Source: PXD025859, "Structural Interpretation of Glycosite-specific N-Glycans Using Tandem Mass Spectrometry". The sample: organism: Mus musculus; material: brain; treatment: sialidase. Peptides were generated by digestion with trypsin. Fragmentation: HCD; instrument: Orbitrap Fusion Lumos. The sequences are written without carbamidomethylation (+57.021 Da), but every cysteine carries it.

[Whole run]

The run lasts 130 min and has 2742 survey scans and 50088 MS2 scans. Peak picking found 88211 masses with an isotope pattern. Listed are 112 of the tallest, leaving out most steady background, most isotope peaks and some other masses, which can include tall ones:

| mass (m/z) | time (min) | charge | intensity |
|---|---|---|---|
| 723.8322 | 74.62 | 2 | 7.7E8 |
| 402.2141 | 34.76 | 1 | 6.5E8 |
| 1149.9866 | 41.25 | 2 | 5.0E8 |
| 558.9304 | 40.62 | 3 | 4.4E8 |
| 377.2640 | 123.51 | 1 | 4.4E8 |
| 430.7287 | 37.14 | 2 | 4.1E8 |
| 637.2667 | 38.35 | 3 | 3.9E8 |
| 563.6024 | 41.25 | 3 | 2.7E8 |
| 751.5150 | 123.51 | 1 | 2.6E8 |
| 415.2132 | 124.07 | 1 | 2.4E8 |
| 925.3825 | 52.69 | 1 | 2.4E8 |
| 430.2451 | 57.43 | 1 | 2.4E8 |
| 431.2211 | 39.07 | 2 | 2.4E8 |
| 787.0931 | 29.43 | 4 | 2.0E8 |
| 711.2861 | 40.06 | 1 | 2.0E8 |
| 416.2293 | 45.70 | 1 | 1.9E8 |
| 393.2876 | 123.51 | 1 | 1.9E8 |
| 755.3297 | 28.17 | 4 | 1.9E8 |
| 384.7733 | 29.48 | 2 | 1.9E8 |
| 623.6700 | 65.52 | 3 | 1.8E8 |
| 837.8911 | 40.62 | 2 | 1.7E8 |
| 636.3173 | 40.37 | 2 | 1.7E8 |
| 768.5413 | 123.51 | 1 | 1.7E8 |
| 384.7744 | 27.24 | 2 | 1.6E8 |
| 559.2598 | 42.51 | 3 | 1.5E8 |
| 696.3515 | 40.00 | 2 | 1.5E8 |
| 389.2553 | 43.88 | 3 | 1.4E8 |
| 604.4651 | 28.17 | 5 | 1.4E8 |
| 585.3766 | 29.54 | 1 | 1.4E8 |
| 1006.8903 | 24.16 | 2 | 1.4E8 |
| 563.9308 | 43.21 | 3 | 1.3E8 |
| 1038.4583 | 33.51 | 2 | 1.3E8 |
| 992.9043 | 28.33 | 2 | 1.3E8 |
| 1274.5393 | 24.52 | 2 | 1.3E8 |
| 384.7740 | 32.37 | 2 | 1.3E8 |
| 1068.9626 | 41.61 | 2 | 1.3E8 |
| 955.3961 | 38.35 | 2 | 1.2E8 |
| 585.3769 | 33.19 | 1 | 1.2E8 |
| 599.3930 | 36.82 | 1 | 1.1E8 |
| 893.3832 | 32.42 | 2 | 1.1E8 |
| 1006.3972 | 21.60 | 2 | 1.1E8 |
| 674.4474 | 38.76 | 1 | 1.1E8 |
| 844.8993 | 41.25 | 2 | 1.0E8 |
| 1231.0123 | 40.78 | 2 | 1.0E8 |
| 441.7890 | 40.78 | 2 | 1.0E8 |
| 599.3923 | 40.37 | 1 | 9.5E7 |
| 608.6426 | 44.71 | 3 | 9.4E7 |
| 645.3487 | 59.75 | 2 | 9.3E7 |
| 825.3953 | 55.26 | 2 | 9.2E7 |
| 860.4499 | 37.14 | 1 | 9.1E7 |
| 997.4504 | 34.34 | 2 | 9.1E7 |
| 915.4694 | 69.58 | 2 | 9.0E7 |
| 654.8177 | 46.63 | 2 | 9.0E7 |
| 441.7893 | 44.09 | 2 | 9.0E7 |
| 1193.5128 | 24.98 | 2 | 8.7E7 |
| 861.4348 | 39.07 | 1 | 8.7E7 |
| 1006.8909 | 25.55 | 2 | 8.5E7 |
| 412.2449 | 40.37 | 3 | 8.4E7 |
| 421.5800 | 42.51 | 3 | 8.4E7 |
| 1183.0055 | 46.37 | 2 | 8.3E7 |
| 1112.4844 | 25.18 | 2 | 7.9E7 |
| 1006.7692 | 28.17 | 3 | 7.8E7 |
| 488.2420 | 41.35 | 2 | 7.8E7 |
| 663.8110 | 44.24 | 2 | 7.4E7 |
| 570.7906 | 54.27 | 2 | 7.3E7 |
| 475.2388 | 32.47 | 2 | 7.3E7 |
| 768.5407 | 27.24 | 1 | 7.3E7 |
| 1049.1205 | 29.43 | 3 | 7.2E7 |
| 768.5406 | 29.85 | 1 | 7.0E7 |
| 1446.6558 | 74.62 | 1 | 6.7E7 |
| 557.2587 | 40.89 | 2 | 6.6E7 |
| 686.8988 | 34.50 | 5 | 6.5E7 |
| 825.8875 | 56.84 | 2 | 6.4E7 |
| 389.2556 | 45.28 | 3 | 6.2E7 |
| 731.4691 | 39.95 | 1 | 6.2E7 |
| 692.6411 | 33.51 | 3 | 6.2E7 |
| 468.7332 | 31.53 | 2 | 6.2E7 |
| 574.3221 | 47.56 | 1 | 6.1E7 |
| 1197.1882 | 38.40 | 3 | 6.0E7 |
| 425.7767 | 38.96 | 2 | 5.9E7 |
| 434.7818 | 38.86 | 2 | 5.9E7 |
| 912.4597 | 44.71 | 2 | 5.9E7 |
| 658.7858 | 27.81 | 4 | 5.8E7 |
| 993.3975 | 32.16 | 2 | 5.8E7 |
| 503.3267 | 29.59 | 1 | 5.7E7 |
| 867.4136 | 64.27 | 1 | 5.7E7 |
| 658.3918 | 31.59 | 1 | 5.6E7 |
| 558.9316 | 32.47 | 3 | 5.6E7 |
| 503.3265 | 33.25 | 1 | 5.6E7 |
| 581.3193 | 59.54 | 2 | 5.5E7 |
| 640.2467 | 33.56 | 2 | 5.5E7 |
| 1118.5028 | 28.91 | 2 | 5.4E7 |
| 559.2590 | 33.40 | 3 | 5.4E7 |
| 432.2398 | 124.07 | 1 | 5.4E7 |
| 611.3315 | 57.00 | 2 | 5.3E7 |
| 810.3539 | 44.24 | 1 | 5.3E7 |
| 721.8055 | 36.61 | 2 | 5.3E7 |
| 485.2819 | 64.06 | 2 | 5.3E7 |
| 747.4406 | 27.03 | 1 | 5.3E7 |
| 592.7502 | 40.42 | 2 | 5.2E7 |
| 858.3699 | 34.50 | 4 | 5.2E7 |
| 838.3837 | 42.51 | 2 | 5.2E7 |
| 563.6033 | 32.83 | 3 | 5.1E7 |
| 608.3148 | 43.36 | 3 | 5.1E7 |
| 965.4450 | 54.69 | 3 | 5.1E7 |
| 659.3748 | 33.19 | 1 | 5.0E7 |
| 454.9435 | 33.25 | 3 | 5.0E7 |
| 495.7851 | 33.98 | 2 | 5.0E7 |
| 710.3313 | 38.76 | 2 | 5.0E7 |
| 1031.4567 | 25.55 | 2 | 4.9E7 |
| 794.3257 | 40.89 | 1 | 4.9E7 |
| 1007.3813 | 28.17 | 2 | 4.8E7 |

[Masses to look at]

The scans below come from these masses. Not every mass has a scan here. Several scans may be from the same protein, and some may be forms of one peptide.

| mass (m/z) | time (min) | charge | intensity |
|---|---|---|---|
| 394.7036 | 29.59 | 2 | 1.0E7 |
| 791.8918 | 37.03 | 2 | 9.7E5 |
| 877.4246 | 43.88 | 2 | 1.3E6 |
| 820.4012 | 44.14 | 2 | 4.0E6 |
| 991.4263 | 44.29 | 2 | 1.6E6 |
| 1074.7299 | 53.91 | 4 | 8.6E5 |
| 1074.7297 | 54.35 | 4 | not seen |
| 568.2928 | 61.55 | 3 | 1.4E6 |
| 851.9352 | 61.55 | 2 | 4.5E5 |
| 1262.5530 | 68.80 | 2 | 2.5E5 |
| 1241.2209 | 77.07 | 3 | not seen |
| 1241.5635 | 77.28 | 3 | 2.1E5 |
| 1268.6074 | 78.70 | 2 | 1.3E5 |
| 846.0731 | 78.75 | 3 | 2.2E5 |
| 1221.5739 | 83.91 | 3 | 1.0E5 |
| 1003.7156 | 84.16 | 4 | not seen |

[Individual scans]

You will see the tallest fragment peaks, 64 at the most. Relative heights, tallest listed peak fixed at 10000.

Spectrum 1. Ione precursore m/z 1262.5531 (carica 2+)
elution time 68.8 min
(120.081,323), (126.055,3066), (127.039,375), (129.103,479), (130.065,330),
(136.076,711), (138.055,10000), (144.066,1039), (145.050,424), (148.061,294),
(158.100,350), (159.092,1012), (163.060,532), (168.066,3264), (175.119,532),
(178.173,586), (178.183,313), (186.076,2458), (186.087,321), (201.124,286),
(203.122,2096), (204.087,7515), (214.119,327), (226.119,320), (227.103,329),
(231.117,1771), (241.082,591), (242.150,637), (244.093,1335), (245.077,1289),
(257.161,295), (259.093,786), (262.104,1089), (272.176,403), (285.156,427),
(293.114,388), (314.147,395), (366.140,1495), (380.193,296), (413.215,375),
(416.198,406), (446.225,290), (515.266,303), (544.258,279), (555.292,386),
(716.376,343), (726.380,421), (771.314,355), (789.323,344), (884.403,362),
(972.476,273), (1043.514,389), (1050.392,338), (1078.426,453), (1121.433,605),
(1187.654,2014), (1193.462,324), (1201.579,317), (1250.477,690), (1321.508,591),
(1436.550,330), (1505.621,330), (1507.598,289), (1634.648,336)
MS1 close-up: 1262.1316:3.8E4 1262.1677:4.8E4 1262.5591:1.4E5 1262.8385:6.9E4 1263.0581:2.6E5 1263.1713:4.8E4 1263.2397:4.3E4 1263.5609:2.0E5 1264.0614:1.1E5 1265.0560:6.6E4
Fragment annotation: 203.122 (a2), 231.117 (b2), 244.093 (y2-H2O), 245.077 (y2-NH3), 262.104 (y2), 159.092 (imm W), 136.076 (imm Y), 515.266 (b6)
Peptide: MVVGGAQAGDSGTYHCTAAEWIQD
Certainty: 60%
Alternatives: none found
From: Immunoglobulin superfamily member 8 (Igsf8, Q8R366), if the peptide is right

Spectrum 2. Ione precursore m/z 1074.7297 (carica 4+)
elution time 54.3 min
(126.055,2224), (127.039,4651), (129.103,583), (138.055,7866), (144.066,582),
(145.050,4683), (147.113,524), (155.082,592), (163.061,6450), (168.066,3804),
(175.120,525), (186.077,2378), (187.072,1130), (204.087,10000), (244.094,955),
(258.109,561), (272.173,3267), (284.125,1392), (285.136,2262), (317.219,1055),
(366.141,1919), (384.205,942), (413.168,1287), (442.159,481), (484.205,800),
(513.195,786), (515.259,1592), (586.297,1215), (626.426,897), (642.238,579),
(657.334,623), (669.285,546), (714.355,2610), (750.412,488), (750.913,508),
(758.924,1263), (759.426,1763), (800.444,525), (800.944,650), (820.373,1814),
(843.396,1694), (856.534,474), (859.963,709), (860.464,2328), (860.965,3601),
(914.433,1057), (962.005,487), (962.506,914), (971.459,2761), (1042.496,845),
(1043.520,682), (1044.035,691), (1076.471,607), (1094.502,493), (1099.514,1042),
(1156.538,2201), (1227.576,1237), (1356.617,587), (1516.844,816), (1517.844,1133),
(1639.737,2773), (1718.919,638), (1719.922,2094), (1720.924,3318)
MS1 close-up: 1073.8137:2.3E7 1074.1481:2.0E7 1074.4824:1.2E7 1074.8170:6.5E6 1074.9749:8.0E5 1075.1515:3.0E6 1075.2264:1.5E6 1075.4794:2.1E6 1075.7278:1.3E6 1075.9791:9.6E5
Fragment annotation: none
Peptide: unknown

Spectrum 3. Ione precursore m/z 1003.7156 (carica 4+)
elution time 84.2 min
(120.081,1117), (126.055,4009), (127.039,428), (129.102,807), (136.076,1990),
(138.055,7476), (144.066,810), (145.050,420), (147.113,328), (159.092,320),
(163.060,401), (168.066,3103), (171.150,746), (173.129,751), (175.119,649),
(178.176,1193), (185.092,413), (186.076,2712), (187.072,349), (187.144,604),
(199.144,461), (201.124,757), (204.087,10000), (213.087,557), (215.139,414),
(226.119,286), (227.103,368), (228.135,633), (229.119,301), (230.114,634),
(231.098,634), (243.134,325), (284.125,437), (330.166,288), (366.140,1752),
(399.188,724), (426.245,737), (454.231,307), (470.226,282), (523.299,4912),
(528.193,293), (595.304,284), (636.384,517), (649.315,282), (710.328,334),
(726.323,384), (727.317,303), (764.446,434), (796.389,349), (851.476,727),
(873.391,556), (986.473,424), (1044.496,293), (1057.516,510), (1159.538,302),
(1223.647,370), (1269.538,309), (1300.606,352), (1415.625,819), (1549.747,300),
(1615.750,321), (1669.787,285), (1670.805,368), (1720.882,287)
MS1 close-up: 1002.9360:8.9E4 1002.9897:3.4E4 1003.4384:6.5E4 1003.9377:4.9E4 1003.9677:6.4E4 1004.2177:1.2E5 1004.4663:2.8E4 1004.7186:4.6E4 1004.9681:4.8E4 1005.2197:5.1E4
Fragment annotation: none
Peptide: not identified

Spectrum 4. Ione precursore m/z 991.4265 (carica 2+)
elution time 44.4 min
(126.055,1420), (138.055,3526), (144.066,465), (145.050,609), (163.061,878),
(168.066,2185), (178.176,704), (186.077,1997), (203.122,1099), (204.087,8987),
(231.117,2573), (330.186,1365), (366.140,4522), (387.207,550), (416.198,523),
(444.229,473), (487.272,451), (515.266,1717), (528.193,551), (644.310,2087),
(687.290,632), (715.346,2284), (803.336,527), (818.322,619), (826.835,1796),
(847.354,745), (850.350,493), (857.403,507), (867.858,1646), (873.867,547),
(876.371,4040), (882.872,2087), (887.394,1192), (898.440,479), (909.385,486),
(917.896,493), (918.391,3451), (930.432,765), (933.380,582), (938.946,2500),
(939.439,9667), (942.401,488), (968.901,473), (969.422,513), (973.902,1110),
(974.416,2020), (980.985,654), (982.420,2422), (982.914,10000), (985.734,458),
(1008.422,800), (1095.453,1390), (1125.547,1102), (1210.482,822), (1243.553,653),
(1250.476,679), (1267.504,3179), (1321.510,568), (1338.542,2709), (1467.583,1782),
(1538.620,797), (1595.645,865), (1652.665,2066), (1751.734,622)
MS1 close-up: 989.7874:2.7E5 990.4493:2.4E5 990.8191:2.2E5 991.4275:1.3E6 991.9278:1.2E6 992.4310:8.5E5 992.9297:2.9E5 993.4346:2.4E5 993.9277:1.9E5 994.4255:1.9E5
Fragment annotation: 982.914 (parent-NH3++), 876.371 (y18++), 231.117 (b2), 982.420 (parent-H2O++), 1652.665 (y17), 826.835 (y17++), 1467.583 (y14), 515.266 (b6), 867.858 (y18-NH3++), 330.186 (b3), 203.122 (a2), 1595.645 (y16), 1538.620 (y15), 1250.476 (y12-H2O), 1751.734 (y18), 818.322 (y17-NH3++), 1321.510 (y13-H2O), 387.207 (b4), 873.867 (b18-NH3++), 917.896 (b19++), 909.385 (b19-NH3++), 444.229 (b5), 487.272 (a6)
Peptide: MVVGGAQAGDSGTYHCTAAE
Certainty: 90%
Alternatives: none found
From: Immunoglobulin superfamily member 8 (Igsf8, Q8R366)

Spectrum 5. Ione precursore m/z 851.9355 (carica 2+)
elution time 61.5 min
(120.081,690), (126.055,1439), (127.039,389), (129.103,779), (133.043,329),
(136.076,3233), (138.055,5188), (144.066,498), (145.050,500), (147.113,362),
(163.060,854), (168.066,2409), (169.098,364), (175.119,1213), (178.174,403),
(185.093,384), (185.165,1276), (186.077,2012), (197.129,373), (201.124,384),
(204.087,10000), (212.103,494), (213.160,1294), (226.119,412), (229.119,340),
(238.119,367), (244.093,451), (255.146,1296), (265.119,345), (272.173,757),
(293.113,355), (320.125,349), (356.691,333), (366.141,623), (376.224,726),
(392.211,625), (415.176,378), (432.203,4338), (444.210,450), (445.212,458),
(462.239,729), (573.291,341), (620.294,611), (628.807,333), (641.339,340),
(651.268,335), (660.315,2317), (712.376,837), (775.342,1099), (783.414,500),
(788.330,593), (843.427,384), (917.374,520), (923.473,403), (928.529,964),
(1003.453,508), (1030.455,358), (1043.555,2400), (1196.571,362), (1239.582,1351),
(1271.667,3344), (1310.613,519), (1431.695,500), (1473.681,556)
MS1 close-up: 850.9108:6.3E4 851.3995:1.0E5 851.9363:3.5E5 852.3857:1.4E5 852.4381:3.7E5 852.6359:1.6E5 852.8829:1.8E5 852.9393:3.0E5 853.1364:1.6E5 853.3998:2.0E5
Fragment annotation: 432.203 (y3), 1271.667 (b11), 136.076 (imm Y), 1043.555 (b9), 660.315 (y5), 1239.582 (y10-NH3), 255.146 (y2-NH3), 213.160 (b2), 185.165 (a2), 175.119 (y1), 775.342 (y6), 928.529 (b8), 272.173 (y2), 376.224 (b3), 620.294 (y10-NH3++), 1473.681 (y12-NH3), 1310.613 (y11-NH3), 1003.453 (y8), 1431.695 (b12), 201.124 (int(LD-CO)), 843.427 (parent-NH3++), 415.176 (y3-NH3), 169.098 (int(AP)), 229.119 (int(LD)), 628.807 (y10++), 133.043 (imm C(cam))
Peptide: VLYAPRLDDLDCPR
Certainty: 99%
Alternatives: none found
From: Intercellular adhesion molecule 5 (Icam5, Q60625)

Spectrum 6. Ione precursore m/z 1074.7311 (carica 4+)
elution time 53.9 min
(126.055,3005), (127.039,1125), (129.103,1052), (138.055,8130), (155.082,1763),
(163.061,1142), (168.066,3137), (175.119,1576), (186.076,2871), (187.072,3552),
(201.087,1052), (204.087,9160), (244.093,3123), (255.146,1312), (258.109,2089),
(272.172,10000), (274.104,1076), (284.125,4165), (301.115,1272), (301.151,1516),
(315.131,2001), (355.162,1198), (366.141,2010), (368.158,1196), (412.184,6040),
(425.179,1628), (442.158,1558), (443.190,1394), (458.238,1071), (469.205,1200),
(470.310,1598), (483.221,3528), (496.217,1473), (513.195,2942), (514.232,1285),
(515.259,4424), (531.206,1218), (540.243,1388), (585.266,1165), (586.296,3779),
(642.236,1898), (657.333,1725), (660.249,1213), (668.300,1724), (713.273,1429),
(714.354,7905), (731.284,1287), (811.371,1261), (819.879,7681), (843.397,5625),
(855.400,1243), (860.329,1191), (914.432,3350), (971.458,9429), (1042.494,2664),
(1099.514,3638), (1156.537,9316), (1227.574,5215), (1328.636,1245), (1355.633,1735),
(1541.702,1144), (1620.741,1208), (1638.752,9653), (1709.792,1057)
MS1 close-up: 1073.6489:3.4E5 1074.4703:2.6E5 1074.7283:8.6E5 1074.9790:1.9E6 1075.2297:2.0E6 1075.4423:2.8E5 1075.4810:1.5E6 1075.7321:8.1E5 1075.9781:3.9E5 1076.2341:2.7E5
Fragment annotation: none
Peptide: unidentified

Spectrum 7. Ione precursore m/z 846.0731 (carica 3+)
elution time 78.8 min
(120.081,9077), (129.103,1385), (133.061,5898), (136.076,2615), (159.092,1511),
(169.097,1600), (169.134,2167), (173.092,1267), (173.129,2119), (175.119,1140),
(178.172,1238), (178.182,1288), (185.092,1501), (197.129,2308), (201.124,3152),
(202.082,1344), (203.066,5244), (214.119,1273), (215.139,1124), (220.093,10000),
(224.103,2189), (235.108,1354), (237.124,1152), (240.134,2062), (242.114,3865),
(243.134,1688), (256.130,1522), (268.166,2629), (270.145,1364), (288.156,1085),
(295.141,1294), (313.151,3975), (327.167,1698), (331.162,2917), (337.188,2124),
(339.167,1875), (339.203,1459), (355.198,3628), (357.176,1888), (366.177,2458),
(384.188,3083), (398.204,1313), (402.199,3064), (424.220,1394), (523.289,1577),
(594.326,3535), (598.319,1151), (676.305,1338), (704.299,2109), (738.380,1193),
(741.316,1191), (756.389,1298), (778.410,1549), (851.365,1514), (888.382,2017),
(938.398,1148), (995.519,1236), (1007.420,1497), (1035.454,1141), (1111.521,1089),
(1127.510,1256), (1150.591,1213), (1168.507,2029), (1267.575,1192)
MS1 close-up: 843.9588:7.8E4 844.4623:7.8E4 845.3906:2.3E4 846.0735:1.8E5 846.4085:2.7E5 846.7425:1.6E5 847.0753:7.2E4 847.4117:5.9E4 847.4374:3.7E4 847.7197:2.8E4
Fragment annotation: 220.093 (y2), 120.081 (imm F), 133.061 (y1), 203.066 (y2-NH3), 313.151 (b4-H2O), 242.114 (b3-H2O), 355.198 (int(PVAS)), 384.188 (b5-H2O), 402.199 (b5), 331.162 (b4), 268.166 (int(APV)), 337.188 (int(PAAP)), 240.134 (int(AAP)), 339.167 (int(PSPG)), 327.167 (int(ASPA)), 523.289 (int(PVASPA)), 256.130 (int(ASP)), 339.203 (int(AAPV)), 424.220 (int(PAAPS)), 270.145 (int(SSL-H2O)), 202.082 (y2-H2O), 756.389 (b9), 995.519 (b12), 738.380 (b9-H2O), 598.319 (b7), 288.156 (int(SSL))
Peptide: ASTAAPVASPAAPSPGSSGGGGFFSSLSN
Certainty: 90%
Alternatives: none found
From: Synapsin-1 (Syn1, O88935)

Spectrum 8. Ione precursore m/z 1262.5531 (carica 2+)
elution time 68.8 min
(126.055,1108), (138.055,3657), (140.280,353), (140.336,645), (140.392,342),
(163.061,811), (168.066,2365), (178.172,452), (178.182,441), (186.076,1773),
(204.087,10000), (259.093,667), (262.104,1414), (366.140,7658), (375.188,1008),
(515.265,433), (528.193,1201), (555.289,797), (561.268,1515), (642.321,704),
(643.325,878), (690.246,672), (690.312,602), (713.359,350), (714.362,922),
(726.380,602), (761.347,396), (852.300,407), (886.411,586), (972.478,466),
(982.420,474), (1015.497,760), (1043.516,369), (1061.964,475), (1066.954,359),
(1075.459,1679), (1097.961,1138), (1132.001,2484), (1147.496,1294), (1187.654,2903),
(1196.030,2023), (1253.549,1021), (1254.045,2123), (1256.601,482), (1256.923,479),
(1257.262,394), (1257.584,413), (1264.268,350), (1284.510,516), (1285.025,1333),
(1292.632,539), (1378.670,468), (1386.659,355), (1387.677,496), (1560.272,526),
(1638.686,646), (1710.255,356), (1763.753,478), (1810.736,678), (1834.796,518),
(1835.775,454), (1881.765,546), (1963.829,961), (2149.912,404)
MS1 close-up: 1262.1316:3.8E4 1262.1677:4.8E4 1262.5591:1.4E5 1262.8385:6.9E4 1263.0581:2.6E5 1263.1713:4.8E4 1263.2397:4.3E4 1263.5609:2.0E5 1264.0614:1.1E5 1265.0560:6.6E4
Against scan 4, this peptide measures about 542.25 Da heavier. The peaks in common include that scan's b6. Moved by the same mass, divided by the ion's charge: scan 4's y17++ to 1097.961 (y21++ here), y18++ to 1147.496 (y22++ here).
Fragment annotation: 1132.001 (b22++), 1254.045 (parent-NH3++), 1196.030 (b23++), 1075.459 (b21++), 561.268 (y4), 262.104 (y2), 1147.496 (y22++), 1097.961 (y21++), 1253.549 (parent-H2O++), 375.188 (y3), 1963.829 (b20), 714.362 (b8), 643.325 (b7), 1810.736 (y16), 1638.686 (y14), 690.312 (y5), 886.411 (b10), 1881.765 (y17), 1834.796 (b19), 1763.753 (b18), 982.420 (b20++), 515.265 (b6), 2149.912 (b21), 761.347 (y6), 1066.954 (b21-NH3++)
Peptide: MVVGGAQAGDSGTYHCTAAEWIQD
Certainty: 99%
Alternatives: none found
From: Immunoglobulin superfamily member 8 (Igsf8, Q8R366)

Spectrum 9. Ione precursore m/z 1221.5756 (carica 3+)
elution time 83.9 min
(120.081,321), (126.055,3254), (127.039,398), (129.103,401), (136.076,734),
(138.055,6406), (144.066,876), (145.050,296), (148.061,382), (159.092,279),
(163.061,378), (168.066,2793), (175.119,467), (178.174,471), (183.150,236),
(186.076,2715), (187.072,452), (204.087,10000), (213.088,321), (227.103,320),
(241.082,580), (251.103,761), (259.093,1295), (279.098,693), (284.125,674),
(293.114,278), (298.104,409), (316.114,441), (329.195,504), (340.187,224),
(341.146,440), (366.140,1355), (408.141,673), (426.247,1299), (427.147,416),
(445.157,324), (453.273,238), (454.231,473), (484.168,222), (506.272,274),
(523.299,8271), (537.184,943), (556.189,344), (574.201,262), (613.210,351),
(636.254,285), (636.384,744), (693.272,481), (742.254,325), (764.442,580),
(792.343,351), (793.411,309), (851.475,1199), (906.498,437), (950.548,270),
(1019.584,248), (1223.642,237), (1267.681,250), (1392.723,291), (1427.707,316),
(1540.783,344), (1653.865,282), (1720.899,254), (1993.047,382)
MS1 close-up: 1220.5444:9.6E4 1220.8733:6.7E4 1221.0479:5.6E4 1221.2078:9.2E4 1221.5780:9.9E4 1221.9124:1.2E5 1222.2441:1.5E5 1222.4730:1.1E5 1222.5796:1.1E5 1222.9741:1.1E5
Fragment annotation: none
Peptide: not identified

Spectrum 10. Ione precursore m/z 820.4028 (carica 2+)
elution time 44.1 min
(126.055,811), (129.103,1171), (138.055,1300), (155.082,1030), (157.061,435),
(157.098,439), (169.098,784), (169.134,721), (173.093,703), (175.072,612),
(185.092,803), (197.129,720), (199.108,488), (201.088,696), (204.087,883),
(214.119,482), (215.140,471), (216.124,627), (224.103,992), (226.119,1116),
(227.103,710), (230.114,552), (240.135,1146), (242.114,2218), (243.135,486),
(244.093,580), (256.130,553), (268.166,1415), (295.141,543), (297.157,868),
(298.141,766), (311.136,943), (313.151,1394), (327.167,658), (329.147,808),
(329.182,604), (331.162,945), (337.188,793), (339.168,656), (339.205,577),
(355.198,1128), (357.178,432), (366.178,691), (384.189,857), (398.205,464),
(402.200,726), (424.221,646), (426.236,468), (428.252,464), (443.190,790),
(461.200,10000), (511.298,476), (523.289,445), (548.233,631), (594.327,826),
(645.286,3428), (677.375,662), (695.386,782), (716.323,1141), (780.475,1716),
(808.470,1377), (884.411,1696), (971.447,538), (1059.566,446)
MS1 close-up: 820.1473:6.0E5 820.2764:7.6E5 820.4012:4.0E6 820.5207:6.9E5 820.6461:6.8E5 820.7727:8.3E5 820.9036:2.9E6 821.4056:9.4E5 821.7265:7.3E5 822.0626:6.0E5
Fragment annotation: 461.200 (y6), 645.286 (y8), 242.114 (b3-H2O), 884.411 (y11), 268.166 (int(APV)), 313.151 (b4-H2O), 240.135 (int(AAP)), 716.323 (y9), 355.198 (int(PVAS)), 331.162 (b4), 384.189 (b5-H2O), 329.147 (int(SPGS)), 337.188 (int(PAAP)), 443.190 (y6-H2O), 402.200 (b5), 327.167 (int(ASPA)), 339.168 (int(PSPG)), 424.221 (int(PAAPS)), 548.233 (y7), 339.205 (int(AAPV)), 256.130 (int(ASP)), 971.447 (y12), 523.289 (int(PVASPA))
Peptide: ASTAAPVASPAAPSPGSSGG
Certainty: 90%
Alternatives: none found
From: Synapsin-1 (Syn1, O88935)

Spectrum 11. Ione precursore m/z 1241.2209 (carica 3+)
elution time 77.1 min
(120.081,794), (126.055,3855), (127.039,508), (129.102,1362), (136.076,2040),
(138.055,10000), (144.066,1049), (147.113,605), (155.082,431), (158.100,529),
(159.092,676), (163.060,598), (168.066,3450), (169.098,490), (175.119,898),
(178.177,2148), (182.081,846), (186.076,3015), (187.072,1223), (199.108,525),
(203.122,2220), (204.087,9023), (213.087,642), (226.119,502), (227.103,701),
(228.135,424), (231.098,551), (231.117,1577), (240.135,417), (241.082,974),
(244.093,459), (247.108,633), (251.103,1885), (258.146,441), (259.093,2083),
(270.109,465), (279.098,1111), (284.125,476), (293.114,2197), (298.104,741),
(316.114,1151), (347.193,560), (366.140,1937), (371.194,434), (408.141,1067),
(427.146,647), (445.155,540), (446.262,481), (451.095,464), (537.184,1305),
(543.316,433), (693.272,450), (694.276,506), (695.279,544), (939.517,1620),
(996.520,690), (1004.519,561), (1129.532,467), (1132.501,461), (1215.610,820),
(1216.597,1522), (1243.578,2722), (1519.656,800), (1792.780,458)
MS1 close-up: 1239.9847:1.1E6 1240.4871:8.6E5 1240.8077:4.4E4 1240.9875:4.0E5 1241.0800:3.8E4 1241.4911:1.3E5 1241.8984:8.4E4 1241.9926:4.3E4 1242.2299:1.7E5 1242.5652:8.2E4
Fragment annotation: 203.122 (a2), 136.076 (imm Y), 231.117 (b2), 1216.597 (y11), 129.102 (y1-H2O), 159.092 (imm W), 147.113 (y1), 347.193 (y3), 446.262 (y4), 258.146 (y2-H2O)
Peptide: MVVGGAQAGDSGTYHCTAAEWIQDPDGSWVQ[Deamidated]VAEK
Certainty: 50%
Alternatives: none found
From: Immunoglobulin superfamily member 8 (Igsf8, Q8R366), if the peptide is right

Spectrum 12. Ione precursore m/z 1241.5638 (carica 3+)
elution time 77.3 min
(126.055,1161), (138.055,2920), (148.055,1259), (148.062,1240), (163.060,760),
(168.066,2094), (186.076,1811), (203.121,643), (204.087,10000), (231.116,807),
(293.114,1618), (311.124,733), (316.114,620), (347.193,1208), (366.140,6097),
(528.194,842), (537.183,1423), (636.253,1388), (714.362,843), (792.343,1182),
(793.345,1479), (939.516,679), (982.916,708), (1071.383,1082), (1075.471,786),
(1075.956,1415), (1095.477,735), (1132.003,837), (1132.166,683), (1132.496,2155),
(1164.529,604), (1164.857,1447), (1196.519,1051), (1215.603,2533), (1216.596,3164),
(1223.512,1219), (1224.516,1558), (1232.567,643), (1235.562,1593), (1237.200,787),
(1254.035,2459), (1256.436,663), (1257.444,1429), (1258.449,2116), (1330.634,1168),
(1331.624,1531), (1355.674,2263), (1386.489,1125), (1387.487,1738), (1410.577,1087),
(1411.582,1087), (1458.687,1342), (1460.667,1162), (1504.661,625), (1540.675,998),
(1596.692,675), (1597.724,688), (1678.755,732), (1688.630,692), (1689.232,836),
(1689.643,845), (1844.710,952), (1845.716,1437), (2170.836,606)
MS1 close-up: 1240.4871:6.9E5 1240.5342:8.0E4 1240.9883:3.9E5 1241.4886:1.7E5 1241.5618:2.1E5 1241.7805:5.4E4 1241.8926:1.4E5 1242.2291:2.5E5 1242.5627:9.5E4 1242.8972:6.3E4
Fragment annotation: 1216.596 (y11 M+1), 1215.603 (y11), 1254.035 (b24++), 1132.496 (b22++ M+1), 1164.857 (y33+++ M+1), 347.193 (y3), 1330.634 (y12), 1196.519 (b23++), 714.362 (b8), 1132.003 (b22++), 231.116 (b2), 203.121 (a2), 1504.661 (y27++), 1164.529 (y33+++)
Peptide: MVVGGAQAGDSGTYHCTAAEWIQ[Deamidated]DPDGSWVQVAEK selected as M+1
Certainty: 55%
Alternatives: none found
From: Immunoglobulin superfamily member 8 (Igsf8, Q8R366), if the peptide is right

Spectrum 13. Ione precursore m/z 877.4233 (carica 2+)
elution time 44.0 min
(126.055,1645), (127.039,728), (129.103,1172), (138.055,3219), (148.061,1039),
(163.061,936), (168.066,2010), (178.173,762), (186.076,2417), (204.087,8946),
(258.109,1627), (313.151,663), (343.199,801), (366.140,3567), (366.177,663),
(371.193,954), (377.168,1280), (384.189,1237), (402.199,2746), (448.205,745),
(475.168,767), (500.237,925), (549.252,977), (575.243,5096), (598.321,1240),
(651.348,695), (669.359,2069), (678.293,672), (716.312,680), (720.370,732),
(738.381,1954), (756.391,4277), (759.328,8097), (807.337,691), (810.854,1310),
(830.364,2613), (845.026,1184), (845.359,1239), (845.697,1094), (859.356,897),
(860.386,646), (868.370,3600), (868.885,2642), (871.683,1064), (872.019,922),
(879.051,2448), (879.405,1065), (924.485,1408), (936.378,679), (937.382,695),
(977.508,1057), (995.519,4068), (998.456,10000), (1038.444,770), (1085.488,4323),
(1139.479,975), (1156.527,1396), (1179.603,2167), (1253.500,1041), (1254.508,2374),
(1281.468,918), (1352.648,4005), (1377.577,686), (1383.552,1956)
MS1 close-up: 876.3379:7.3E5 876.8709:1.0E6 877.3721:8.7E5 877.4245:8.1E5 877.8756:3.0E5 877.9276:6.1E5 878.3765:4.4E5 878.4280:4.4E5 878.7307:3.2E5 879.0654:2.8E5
Relative to scan 10, the neutral mass is about 114.04 Da heavier. Shared peaks include scan 10's b5. Shifted by that mass: that scan's y6 to 575.243 (y8 here), y8 to 759.328 (y10 here), y9 to 830.364 (y11 here), y11 to 998.456 (y13 here), y12 to 1085.488 (y14 here).
Fragment annotation: 998.456 (y13), 759.328 (y10), 575.243 (y8), 1085.488 (y14), 756.391 (b9), 995.519 (b12), 1352.648 (y17), 402.199 (b5), 830.364 (y11), 1179.603 (b14), 669.359 (b8), 738.381 (b9-H2O), 924.485 (b11), 1156.527 (y15), 598.321 (b7), 384.189 (b5-H2O), 977.508 (b12-H2O), 651.348 (b8-H2O), 313.151 (b4-H2O)
Peptide: ASTAAPVASPAAPSPGSSGGGG
Certainty: 90%
Alternatives: none found
From: Synapsin-1 (Syn1, O88935)

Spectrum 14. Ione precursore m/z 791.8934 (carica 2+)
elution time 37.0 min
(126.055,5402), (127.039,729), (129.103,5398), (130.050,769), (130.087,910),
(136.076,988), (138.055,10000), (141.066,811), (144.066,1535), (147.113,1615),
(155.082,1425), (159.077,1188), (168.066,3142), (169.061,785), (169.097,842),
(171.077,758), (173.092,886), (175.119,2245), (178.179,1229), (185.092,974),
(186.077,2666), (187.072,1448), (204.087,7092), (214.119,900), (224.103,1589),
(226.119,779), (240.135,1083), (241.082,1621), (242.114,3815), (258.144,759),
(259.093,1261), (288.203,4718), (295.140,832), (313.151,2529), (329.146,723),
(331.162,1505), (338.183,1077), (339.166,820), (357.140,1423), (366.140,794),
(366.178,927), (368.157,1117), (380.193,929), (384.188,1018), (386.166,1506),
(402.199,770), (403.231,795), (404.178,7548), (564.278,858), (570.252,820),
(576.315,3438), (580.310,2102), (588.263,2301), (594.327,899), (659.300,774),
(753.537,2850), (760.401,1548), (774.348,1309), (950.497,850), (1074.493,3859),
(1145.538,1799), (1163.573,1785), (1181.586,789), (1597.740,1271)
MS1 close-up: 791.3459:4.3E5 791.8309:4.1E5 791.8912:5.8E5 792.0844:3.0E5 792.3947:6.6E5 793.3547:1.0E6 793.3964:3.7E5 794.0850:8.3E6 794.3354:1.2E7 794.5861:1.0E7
Compared with scan 10, the neutral mass is about 57.02 Da lighter. Shared peaks include scan 10's b4 and b5. Shifted by that mass: that scan's y6 to 404.178 (y5 here), y8 to 588.263 (y7 here), y9 to 659.300 (y8 here).
Fragment annotation: 404.178 (y5), 242.114 (b3-H2O), 313.151 (b4-H2O), 588.263 (y7), 580.310 (b7-H2O), 1163.573 (y14-H2O), 386.166 (y5-H2O), 331.162 (b4), 159.077 (b2), 240.135 (int(AAP)), 384.188 (b5-H2O), 339.166 (int(PSPG)), 570.252 (y7-H2O), 141.066 (b2-H2O), 1181.586 (y14), 659.300 (y8), 402.199 (b5), 258.144 (int(VAS)), 329.146 (int(SPGS))
Peptide: ASTAAPVASPAAPSPGSSG
Certainty: 90%
Alternatives: none found
From: Synapsin-1 (Syn1, O88935)

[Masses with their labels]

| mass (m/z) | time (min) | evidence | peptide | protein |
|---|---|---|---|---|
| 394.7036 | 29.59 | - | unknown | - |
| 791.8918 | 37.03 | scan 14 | ASTAAPVASPAAPSPGSSG | Syn1 |
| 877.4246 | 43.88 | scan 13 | ASTAAPVASPAAPSPGSSGGGG | Syn1 |
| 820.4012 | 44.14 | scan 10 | ASTAAPVASPAAPSPGSSGG | Syn1 |
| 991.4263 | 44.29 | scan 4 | MVVGGAQAGDSGTYHCTAAE | Igsf8 |
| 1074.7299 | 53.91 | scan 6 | unknown | - |
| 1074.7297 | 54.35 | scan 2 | unknown | - |
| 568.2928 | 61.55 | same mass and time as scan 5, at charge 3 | VLYAPRLDDLDCPR | Icam5 |
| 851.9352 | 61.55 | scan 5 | VLYAPRLDDLDCPR | Icam5 |
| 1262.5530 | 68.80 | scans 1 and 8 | MVVGGAQAGDSGTYHCTAAEWIQD | Igsf8 |
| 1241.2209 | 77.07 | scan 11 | MVVGGAQAGDSGTYHCTAAEWIQDPDGSWVQ[Deamidated]VAEK (only a guess) | Igsf8, if the peptide is right |
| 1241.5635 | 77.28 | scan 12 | MVVGGAQAGDSGTYHCTAAEWIQ[Deamidated]DPDGSWVQVAEK selected as M+1 (uncertain) | Igsf8, if the peptide is right |
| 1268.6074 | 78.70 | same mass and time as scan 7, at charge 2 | ASTAAPVASPAAPSPGSSGGGGFFSSLSN | Syn1 |
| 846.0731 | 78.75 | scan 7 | ASTAAPVASPAAPSPGSSGGGGFFSSLSN | Syn1 |
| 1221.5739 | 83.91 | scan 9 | unknown | - |
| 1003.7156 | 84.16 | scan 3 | unknown | - |

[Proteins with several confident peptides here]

- Scans 4 and 8: 2 peptides of Immunoglobulin superfamily member 8 (Igsf8, Q8R366). These scans cover residues 253-276 of its 611 residues. Scans 1, 11 and 12 may belong here too.
- Scans 7, 10, 13 and 14: 4 peptides of Synapsin-1 (Syn1, O88935). These scans cover residues 54-82 of its 706 residues.